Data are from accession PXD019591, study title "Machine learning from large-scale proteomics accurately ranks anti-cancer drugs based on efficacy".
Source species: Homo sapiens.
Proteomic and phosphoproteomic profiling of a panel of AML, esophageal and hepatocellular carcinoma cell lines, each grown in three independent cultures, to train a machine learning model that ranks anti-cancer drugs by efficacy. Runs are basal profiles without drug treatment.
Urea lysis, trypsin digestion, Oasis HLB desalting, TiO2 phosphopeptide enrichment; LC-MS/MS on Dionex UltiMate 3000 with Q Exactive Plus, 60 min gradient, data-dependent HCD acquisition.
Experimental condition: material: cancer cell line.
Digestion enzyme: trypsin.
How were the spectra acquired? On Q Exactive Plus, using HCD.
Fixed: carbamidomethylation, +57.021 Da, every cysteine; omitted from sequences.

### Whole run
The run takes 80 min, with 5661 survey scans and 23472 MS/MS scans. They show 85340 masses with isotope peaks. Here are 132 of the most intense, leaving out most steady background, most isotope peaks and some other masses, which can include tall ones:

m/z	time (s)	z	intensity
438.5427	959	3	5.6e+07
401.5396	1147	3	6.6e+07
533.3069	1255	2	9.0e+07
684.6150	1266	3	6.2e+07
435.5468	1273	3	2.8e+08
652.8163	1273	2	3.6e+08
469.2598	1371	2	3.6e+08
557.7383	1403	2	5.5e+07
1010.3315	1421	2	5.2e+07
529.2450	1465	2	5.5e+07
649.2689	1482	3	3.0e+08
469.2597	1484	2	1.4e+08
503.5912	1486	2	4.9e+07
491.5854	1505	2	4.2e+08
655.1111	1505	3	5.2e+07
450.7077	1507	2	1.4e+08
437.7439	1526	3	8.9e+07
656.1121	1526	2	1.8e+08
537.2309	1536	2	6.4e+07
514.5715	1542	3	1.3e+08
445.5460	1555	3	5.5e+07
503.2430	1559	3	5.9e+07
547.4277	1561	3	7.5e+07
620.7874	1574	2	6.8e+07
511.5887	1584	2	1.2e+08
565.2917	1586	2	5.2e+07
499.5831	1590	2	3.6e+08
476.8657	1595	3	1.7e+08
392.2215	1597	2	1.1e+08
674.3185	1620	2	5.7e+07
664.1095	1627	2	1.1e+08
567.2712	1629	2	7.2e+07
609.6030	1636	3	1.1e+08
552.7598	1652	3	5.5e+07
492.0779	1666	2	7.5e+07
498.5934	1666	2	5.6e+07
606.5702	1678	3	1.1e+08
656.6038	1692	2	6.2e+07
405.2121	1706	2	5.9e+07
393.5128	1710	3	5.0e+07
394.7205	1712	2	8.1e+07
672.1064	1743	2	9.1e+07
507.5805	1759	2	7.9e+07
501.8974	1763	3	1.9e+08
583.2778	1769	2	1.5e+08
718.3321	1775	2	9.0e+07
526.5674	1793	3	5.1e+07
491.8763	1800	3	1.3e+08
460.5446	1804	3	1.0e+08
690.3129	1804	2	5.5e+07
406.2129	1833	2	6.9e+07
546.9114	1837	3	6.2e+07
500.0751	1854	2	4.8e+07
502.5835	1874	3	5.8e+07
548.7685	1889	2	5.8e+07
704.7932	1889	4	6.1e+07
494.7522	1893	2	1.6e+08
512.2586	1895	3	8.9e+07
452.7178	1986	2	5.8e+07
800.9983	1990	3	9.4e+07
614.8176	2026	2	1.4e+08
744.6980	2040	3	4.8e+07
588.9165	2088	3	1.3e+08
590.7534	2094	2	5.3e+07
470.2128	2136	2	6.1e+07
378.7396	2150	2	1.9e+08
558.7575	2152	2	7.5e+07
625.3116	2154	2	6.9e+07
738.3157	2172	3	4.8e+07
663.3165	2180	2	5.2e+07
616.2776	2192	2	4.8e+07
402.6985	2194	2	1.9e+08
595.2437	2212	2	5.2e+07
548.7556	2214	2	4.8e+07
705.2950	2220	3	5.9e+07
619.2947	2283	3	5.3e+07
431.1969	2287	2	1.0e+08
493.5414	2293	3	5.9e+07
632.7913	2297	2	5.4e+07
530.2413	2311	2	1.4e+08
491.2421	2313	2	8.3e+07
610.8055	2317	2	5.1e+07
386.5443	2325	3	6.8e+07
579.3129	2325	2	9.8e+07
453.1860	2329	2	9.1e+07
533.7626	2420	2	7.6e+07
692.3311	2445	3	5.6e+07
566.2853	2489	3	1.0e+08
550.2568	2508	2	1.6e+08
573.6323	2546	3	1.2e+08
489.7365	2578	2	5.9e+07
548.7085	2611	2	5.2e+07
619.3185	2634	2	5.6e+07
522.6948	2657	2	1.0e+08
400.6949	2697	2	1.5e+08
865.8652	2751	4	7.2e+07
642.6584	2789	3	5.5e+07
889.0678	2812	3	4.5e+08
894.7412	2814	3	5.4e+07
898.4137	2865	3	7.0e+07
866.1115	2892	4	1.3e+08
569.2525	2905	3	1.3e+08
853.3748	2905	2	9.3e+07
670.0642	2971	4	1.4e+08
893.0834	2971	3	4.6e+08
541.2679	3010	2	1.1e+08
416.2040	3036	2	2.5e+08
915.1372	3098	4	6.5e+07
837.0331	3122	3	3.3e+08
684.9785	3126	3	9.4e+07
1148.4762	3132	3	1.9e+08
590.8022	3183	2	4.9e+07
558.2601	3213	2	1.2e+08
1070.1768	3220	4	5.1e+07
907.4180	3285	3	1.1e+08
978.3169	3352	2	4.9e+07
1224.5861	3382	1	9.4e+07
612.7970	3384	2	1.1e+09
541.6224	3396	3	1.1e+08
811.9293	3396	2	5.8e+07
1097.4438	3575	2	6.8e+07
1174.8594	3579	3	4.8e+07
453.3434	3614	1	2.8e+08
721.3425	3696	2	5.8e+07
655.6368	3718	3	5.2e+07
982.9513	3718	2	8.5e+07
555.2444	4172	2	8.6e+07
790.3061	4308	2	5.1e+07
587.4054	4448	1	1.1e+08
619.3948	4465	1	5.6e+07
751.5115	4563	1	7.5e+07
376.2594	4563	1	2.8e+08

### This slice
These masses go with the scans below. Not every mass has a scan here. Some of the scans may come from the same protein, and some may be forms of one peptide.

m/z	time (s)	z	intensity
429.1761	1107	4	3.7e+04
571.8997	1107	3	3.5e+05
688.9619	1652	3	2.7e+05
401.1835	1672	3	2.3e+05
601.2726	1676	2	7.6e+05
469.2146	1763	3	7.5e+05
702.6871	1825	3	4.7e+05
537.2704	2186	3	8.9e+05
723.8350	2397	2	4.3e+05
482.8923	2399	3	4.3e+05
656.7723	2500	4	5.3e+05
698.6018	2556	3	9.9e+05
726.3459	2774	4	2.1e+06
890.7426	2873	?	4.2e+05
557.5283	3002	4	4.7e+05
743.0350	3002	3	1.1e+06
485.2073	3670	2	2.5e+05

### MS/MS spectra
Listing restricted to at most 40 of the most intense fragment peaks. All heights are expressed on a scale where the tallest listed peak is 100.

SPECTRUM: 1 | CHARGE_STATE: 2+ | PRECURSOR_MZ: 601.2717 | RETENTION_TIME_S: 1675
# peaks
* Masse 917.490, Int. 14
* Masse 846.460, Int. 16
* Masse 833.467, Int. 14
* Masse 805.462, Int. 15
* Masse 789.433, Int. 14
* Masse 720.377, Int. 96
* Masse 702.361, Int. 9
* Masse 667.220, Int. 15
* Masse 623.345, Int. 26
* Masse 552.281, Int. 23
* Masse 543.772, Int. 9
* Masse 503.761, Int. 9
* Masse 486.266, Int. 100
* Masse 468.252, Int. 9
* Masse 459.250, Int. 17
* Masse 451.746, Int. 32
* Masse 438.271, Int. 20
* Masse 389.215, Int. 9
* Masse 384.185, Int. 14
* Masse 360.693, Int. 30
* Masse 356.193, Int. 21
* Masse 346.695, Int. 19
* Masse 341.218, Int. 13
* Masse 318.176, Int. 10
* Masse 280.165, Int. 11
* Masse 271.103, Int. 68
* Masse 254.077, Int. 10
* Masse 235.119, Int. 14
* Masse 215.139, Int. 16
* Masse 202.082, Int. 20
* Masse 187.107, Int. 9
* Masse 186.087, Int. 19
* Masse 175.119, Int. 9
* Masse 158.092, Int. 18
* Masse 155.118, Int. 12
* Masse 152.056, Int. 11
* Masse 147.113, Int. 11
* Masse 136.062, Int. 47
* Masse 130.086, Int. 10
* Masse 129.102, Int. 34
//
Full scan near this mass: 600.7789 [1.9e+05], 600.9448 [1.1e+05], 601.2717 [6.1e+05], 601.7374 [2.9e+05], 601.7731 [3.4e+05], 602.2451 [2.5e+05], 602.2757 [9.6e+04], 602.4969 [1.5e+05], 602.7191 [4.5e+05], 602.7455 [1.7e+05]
Fragment annotation:
147.113	y1
318.176	y4
389.215	y5
486.266	y6
720.377	y8
360.693	y8^2+
833.467	y9
202.082	b2
129.102	y1-H2O
130.086	y1-NH3
187.107	y2-NH3
451.746	y10-H3PO4^2+
271.103	b3-H3PO4
384.185	b4-H3PO4
552.281	parent-H3PO4^2+
186.087	internal-AGG
235.119	internal-PH
Candidates, best first: {"SNS(+79.97)LPHPAGGGK": 0.99}
Protein: Dystrophia myotonica WD repeat-containing protein (DMWD, Q09019)

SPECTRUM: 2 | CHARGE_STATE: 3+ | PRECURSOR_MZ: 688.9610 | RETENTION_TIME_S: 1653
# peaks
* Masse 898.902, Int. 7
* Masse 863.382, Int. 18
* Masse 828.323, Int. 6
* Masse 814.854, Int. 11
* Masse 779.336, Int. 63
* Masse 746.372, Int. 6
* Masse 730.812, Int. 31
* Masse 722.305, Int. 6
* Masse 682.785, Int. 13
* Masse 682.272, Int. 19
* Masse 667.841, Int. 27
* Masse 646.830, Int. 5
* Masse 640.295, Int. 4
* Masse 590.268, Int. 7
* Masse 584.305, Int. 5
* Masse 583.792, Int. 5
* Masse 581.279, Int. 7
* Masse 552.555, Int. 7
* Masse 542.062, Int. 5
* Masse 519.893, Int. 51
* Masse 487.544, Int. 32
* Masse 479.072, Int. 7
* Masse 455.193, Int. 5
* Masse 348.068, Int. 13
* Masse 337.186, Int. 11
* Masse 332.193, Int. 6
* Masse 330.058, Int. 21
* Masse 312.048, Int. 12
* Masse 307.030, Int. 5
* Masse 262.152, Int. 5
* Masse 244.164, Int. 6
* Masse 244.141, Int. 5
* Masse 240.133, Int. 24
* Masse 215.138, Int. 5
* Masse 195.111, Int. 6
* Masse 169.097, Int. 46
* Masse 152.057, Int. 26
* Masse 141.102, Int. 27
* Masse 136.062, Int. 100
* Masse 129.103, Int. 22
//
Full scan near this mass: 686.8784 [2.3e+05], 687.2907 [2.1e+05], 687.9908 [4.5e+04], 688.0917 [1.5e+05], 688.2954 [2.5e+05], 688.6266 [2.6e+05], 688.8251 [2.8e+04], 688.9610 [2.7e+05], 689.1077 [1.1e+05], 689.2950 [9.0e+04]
Fragment annotation:
262.152	y2
828.323	y15^2+
169.097	b2
240.133	b3
337.186	b4
244.141	y2-H2O
730.812	y14-H3PO4^2+
779.336	y15-H3PO4^2+
814.854	y16-H3PO4^2+
863.382	y17-H3PO4^2+
898.902	y18-H3PO4^2+
141.102	a2
Candidates, best first: {"APAPAPPPS(+79.97)GSTSCGDRDSR isolated at M+2": 0.25, "APAPAPPPSGSTSCGDRDS(+79.97)R isolated at M+2": 0.20, "APAPAPPPSGSTS(+79.97)CGDRDSR isolated at M+2": 0.20, "APAPAPPPSGS(+79.97)TSCGDRDSR isolated at M+2": 0.20, "other": 0.15}
These differ only in where the modification sits.
Protein: Splicing factor, arginine/serine-rich 19 (SCAF1, Q9H7N4), if the peptide is right

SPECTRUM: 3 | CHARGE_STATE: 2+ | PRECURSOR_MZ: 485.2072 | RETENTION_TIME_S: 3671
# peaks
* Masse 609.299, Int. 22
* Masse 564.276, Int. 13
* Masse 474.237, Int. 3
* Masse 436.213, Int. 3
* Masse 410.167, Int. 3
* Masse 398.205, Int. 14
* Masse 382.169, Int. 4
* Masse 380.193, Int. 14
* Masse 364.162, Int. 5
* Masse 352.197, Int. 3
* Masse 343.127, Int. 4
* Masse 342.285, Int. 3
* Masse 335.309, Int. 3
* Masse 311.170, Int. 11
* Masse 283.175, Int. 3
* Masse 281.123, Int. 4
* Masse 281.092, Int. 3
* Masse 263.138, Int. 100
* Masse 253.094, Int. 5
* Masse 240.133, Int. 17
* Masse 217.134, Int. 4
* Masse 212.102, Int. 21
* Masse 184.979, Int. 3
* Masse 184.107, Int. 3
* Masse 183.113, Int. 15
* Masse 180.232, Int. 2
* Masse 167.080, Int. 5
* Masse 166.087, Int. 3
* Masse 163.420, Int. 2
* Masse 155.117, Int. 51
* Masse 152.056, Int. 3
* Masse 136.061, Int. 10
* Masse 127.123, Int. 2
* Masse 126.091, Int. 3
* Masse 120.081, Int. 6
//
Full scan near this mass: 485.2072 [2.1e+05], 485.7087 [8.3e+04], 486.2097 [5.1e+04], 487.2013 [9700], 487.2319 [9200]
Fragment annotation:
166.087	y1
263.138	y2
474.237	y4
281.092	b2
183.113	b2-H3PO4
240.133	b3-H3PO4
311.170	b4-H3PO4
398.205	b5-H3PO4
609.299	b7-H3PO4
253.094	a2
436.213	parent-H3PO4^2+
184.107	internal-PN-CO
212.102	internal-PN
120.081	F immonium
Candidates, best first: {"S(+79.97)IGASPNPF": 0.98}
Protein: DNA polymerase alpha catalytic subunit (POLA1, P09884)

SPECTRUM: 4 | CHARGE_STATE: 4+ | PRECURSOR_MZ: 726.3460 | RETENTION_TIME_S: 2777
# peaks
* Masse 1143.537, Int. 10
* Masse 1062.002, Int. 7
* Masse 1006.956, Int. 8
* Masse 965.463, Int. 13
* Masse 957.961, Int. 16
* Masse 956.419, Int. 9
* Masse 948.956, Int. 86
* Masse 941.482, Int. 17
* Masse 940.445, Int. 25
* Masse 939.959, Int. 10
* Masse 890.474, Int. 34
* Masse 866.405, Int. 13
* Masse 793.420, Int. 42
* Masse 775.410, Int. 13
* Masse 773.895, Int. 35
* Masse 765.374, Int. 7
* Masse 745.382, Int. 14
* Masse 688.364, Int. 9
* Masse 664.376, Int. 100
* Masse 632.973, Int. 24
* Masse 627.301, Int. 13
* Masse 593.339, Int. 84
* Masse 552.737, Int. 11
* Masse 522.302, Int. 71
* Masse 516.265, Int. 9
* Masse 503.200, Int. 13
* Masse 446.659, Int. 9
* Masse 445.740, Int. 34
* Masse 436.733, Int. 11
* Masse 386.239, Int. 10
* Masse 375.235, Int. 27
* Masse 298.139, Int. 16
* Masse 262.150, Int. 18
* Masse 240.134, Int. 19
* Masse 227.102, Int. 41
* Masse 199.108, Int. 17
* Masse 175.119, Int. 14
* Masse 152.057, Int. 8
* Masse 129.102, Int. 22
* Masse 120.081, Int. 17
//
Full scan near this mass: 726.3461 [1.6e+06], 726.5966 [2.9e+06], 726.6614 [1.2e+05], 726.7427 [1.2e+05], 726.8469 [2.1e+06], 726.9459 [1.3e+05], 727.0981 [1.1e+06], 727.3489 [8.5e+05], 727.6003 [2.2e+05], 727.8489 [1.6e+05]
Fragment annotation:
175.119	y1
262.150	y2
375.235	y3
522.302	y4
593.339	y5
664.376	y6
793.420	y7
890.474	y8
445.740	y8^2+
386.239	b3
688.364	b12^2+
745.382	b13^2+
773.895	b14^2+
516.265	b14^3+
1006.956	b18^2+
775.410	y7-H2O
436.733	y8-H2O^2+
240.134	b2-H2O
957.961	b18-H3PO4^2+
199.108	internal-PE-CO
227.102	internal-PE
298.139	internal-PEA
120.081	F immonium
Candidates, best first: {"KEKPELSEPSHLNGPS(+79.97)SDPEAAFLSR": 0.55, "KEKPELSEPSHLNGPSS(+79.97)DPEAAFLSR": 0.40}
These differ only in where the modification sits.
Protein: Serine/threonine-protein kinase WNK1 (WNK1, Q9H4A3)

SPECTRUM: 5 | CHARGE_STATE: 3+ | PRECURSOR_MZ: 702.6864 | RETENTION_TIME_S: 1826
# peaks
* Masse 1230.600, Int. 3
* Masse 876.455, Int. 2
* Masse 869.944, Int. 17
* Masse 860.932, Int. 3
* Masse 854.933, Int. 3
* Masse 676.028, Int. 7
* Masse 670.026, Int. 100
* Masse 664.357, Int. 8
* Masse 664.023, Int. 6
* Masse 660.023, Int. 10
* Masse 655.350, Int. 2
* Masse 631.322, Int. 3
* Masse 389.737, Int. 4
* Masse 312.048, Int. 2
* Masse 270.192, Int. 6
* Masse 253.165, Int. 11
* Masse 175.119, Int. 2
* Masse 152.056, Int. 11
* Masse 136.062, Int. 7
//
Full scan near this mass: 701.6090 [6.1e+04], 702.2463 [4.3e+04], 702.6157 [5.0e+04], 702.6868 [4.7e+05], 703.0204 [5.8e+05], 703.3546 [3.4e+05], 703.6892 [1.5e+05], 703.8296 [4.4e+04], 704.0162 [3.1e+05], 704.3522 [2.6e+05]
Fragment annotation:
175.119	y1
270.192	b2
876.455	b7
1230.600	b10
869.944	y16-H3PO4^2+
253.165	b2-NH3
389.737	b7-H3PO4^2+
670.026	parent-H3PO4^3+
Candidates, best first: {"LRPVS(+79.97)SRPQETVQAQSSR": 0.35, "LRPVSS(+79.97)RPQETVQAQSSR": 0.25, "other": 0.40}
These differ only in where the modification sits.
Protein: Homologous recombination OB-fold protein (HROB, Q8N3J3), if the peptide is right

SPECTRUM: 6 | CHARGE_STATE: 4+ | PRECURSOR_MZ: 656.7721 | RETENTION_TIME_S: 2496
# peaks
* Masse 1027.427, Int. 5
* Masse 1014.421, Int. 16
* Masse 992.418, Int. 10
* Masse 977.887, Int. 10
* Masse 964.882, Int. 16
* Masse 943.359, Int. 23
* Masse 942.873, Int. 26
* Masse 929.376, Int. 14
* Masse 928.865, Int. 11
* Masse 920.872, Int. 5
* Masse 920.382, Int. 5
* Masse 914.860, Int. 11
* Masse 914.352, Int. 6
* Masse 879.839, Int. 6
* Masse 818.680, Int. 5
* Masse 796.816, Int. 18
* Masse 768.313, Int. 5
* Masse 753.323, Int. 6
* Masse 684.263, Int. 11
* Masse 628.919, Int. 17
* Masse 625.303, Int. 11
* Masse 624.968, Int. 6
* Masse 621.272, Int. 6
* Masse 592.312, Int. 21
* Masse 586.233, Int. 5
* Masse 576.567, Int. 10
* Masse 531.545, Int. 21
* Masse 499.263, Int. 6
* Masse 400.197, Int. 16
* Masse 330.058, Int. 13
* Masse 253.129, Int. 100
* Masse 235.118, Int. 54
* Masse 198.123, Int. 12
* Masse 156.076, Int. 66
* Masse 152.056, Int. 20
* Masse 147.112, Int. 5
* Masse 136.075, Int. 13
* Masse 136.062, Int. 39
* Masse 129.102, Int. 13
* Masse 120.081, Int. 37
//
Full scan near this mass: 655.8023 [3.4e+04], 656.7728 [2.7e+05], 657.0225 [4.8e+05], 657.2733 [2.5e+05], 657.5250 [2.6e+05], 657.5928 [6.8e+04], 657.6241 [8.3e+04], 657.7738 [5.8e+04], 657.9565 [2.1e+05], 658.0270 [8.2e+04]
Fragment annotation:
156.076	y1
253.129	y2
400.197	y3
499.263	y4
235.118	y2-H2O
964.882	b16-H3PO4^2+
1014.421	b17-H3PO4^2+
120.081	F immonium
136.075	Y immonium
Candidates, best first: {"TS(+79.97)VSRPCSCTHEHDYEVVFPH": 0.40, "T(+79.97)SVSRPCSCTHEHDYEVVFPH": 0.15, "TSVSRPCS(+79.97)CTHEHDYEVVFPH": 0.15, "TSVS(+79.97)RPCSCTHEHDYEVVFPH": 0.10, "other": 0.20}
These differ only in where the modification sits.
Protein: Germinal center-associated signaling and motility-like protein (GCSAML, Q5JQS6), if the peptide is right

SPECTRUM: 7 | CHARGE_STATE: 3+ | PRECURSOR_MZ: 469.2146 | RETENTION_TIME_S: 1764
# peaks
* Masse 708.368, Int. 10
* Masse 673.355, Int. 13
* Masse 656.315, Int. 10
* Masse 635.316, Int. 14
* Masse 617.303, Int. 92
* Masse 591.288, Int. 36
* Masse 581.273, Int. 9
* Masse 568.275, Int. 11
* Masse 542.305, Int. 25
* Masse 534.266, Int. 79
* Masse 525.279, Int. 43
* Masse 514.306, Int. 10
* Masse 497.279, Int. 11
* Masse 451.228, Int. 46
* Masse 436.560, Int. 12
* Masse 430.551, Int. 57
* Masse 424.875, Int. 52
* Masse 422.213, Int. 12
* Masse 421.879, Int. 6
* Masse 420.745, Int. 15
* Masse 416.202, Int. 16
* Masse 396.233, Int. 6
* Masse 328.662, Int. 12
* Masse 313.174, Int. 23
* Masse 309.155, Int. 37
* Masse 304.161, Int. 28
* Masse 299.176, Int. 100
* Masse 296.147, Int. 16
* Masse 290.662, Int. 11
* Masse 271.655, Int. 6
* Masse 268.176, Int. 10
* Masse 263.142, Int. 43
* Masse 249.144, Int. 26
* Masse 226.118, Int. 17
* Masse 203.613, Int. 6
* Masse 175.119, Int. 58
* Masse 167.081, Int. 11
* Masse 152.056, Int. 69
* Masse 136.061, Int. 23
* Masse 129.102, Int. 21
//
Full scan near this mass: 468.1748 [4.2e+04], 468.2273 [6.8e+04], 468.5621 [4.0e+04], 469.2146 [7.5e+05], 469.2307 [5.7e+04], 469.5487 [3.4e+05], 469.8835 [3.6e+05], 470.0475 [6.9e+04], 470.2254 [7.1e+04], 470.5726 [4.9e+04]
Fragment annotation:
175.119	y1
304.161	y2
451.228	y3
226.118	y3^2+
542.305	b4
271.655	b4^2+
534.266	y4-H3PO4
635.316	y5-H3PO4
268.176	b2-NH3
396.233	b3-NH3
525.279	b4-NH3
263.142	b4-NH3^2+
656.315	b5-NH3
328.662	b5-NH3^2+
514.306	a4
436.560	parent-H3PO4^3+
Candidates, best first: {"KRQEMTT(+79.97)FER": 0.95}
Protein: Germinal center-associated signaling and motility-like protein (GCSAML, Q5JQS6)

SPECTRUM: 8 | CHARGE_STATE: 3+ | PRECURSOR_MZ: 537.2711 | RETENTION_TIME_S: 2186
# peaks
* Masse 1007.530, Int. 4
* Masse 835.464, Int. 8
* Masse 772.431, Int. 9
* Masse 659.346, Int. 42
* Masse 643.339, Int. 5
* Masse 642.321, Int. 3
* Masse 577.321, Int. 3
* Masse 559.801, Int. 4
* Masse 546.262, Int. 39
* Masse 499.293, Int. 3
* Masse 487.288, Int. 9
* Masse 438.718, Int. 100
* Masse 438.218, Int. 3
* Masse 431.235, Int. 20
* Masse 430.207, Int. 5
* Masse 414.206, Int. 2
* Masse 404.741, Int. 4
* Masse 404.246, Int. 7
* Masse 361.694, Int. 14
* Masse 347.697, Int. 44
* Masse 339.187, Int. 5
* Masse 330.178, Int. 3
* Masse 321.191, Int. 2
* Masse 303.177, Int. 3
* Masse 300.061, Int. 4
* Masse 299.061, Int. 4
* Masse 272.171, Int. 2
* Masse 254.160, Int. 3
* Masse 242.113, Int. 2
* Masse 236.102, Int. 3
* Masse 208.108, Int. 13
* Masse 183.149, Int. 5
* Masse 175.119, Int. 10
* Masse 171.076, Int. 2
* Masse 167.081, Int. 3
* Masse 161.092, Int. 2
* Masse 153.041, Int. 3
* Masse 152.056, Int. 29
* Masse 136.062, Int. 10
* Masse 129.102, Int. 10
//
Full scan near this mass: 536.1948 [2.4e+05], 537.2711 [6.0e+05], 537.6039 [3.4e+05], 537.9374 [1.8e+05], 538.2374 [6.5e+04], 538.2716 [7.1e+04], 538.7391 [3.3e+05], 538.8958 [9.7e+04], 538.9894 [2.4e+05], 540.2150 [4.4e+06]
Fragment annotation:
175.119	y1
303.177	y2
431.235	y3
546.262	y4
659.346	y5
330.178	y5^2+
772.431	y6
487.288	b5
414.206	y3-NH3
642.321	y5-NH3
643.339	b7-H3PO4
Candidates, best first: {"KTSAVSS(+79.97)PLLDQQR": 0.65, "KTSAVS(+79.97)SPLLDQQR": 0.35}
These differ only in where the modification sits.
Protein: Zinc finger CCCH domain-containing protein 13 (ZC3H13, Q5T200)

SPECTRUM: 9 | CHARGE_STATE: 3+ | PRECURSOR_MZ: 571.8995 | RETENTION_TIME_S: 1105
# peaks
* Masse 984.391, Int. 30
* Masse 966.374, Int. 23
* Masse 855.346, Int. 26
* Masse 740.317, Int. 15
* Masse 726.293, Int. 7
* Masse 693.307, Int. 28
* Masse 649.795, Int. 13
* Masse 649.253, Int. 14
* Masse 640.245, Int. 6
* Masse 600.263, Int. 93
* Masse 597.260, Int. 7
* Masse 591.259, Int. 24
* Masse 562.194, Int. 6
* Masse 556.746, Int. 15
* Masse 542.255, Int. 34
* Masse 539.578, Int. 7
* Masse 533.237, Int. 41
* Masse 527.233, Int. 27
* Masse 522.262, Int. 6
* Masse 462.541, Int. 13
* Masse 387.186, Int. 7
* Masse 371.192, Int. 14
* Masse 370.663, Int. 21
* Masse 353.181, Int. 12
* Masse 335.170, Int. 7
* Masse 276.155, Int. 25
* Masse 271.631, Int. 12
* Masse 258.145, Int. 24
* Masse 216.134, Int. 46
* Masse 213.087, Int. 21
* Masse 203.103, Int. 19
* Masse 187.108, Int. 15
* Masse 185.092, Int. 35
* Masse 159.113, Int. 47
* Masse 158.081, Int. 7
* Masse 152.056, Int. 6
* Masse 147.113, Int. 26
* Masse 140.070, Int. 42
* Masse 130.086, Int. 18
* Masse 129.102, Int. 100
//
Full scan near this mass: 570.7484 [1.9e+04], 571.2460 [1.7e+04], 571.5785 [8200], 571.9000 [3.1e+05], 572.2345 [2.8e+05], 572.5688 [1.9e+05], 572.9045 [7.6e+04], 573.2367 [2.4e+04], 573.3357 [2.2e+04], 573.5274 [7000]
Fragment annotation:
147.113	y1
276.155	y2
203.103	y3^2+
542.255	y4
271.631	y4^2+
649.253	y10^2+
129.102	y1-H2O
130.086	y1-NH3
258.145	y2-H2O
387.186	y3-H2O
740.317	y6-H3PO4
370.663	y6-H3PO4^2+
855.346	y7-H3PO4
984.391	y8-H3PO4
556.746	y9-H3PO4^2+
600.263	y10-H3PO4^2+
649.795	y11-H3PO4^2+
693.307	y12-H3PO4^2+
213.087	b2-H2O
159.113	internal-SV-CO
187.108	internal-SV
216.134	internal-SK
Candidates, best first: {"ETSVSKEDT(+79.97)DHEEK": 0.99}
Protein: PC4 and SFRS1-interacting protein (PSIP1, O75475)

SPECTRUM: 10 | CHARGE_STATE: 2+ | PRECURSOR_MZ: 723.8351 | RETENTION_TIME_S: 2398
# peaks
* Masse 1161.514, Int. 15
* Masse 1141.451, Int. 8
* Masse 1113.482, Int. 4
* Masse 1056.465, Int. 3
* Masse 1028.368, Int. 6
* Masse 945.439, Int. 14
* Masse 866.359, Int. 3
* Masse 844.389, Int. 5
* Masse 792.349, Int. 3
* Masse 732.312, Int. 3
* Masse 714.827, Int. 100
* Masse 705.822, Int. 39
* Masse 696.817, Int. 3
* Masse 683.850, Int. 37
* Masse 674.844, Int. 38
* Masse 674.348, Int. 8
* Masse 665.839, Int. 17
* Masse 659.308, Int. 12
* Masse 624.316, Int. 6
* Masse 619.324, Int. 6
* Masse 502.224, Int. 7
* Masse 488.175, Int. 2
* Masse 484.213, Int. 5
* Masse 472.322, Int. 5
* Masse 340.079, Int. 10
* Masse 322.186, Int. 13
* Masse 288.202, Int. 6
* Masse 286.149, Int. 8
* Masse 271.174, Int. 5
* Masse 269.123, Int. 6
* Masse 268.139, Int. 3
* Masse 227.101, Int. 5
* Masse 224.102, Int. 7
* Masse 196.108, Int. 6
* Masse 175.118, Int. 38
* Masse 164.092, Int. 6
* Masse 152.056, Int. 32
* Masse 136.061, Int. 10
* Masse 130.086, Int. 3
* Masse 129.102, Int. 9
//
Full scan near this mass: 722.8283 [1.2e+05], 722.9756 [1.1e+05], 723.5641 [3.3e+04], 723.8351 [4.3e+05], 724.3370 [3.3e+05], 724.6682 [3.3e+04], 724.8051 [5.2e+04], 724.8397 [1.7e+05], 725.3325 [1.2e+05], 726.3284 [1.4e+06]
Fragment annotation:
175.118	y1
288.202	y2
472.322	y4
844.389	y6
945.439	y7
1161.514	y9
659.308	y10^2+
286.149	b2
502.224	b4
732.312	b6
488.175	b7^2+
271.174	y2-NH3
1056.465	y8-H2O
268.139	b2-H2O
269.123	b2-NH3
484.213	b4-H2O
1028.368	b8-H2O
1141.451	b9-H2O
674.844	parent-H3PO4^2+
714.827	parent-H2O^2+
Candidates, best first: {"ERSETEY(+79.97)ALLR": 0.99}
Protein: Germinal center-associated signaling and motility-like protein (GCSAML, Q5JQS6)

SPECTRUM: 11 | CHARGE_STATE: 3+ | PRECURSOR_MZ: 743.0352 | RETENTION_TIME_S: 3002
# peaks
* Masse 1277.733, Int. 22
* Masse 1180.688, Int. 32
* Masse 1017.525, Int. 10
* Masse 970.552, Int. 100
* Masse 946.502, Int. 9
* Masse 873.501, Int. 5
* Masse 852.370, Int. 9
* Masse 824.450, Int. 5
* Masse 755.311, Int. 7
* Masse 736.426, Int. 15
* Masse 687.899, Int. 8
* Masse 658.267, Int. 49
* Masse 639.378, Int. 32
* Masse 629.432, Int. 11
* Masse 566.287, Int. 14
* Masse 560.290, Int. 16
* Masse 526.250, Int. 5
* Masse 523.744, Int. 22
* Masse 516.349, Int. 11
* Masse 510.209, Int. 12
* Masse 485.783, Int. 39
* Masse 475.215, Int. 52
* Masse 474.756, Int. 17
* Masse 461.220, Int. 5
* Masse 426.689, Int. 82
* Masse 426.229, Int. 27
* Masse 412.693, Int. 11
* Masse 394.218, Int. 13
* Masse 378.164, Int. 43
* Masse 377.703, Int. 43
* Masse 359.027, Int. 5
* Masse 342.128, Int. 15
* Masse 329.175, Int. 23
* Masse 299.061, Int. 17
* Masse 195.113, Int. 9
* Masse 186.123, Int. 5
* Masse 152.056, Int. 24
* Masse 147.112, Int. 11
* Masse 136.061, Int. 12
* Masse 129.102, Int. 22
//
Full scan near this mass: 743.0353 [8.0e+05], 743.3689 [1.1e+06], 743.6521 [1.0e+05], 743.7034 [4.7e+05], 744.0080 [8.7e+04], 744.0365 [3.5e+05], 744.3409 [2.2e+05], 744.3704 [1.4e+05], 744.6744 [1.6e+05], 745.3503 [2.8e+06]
Fragment annotation:
147.112	y1
516.349	y5
629.432	y6
873.501	y8
970.552	y9
485.783	y9^2+
1180.688	y11
1277.733	y12
639.378	y12^2+
687.899	y13^2+
736.426	y14^2+
129.102	y1-H2O
394.218	b4-H3PO4
658.267	b6-H3PO4
378.164	b7-H3PO4^2+
852.370	b8-H3PO4
426.689	b8-H3PO4^2+
475.215	b9-H3PO4^2+
523.744	b10-H3PO4^2+
186.123	internal-GK
195.113	internal-PP
342.128	internal-PED
526.250	internal-PEDIA
Candidates, best first: {"GPRT(+79.97)PS(+79.97)PPPPIPEDIALGKK": 0.99}
Protein: Zinc finger CCCH domain-containing protein 13 (ZC3H13, Q5T200)

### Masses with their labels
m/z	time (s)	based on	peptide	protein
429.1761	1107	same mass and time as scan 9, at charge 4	ETSVSKEDT(+79.97)DHEEK	PSIP1
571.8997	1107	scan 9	ETSVSKEDT(+79.97)DHEEK	PSIP1
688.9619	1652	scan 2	APAPAPPPS(+79.97)GSTSCGDRDSR isolated at M+2 (only a guess)	SCAF1, if the peptide is right
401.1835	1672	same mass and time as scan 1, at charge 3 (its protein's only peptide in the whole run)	SNS(+79.97)LPHPAGGGK	DMWD (rests on one peptide)
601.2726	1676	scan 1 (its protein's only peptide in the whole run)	SNS(+79.97)LPHPAGGGK	DMWD (rests on one peptide)
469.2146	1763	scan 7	KRQEMTT(+79.97)FER	GCSAML
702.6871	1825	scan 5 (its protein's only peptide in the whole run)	LRPVS(+79.97)SRPQETVQAQSSR (only a guess)	HROB, if the peptide is right (rests on one peptide)
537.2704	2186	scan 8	KTSAVSS(+79.97)PLLDQQR (site uncertain)	ZC3H13
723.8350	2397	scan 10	ERSETEY(+79.97)ALLR	GCSAML
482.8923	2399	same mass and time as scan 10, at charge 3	ERSETEY(+79.97)ALLR	GCSAML
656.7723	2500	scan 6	TS(+79.97)VSRPCSCTHEHDYEVVFPH (only a guess)	GCSAML, if the peptide is right
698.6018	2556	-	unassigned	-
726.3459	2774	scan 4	KEKPELSEPSHLNGPS(+79.97)SDPEAAFLSR (site uncertain)	WNK1
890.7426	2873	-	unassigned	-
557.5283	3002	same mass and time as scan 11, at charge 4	GPRT(+79.97)PS(+79.97)PPPPIPEDIALGKK	ZC3H13
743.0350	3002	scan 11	GPRT(+79.97)PS(+79.97)PPPPIPEDIALGKK	ZC3H13
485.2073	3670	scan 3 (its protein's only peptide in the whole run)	S(+79.97)IGASPNPF	POLA1 (rests on one peptide)

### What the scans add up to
- Scans 7 and 10: 2 peptides of Germinal center-associated signaling and motility-like protein (GCSAML, Q5JQS6). These scans cover residues 29-38 and 104-114 of its 135 residues. Scan 6 may belong here too.
- Scans 8 and 11: 2 peptides of Zinc finger CCCH domain-containing protein 13 (ZC3H13, Q5T200). These scans cover residues 236-249 and 260-279 of its 1668 residues.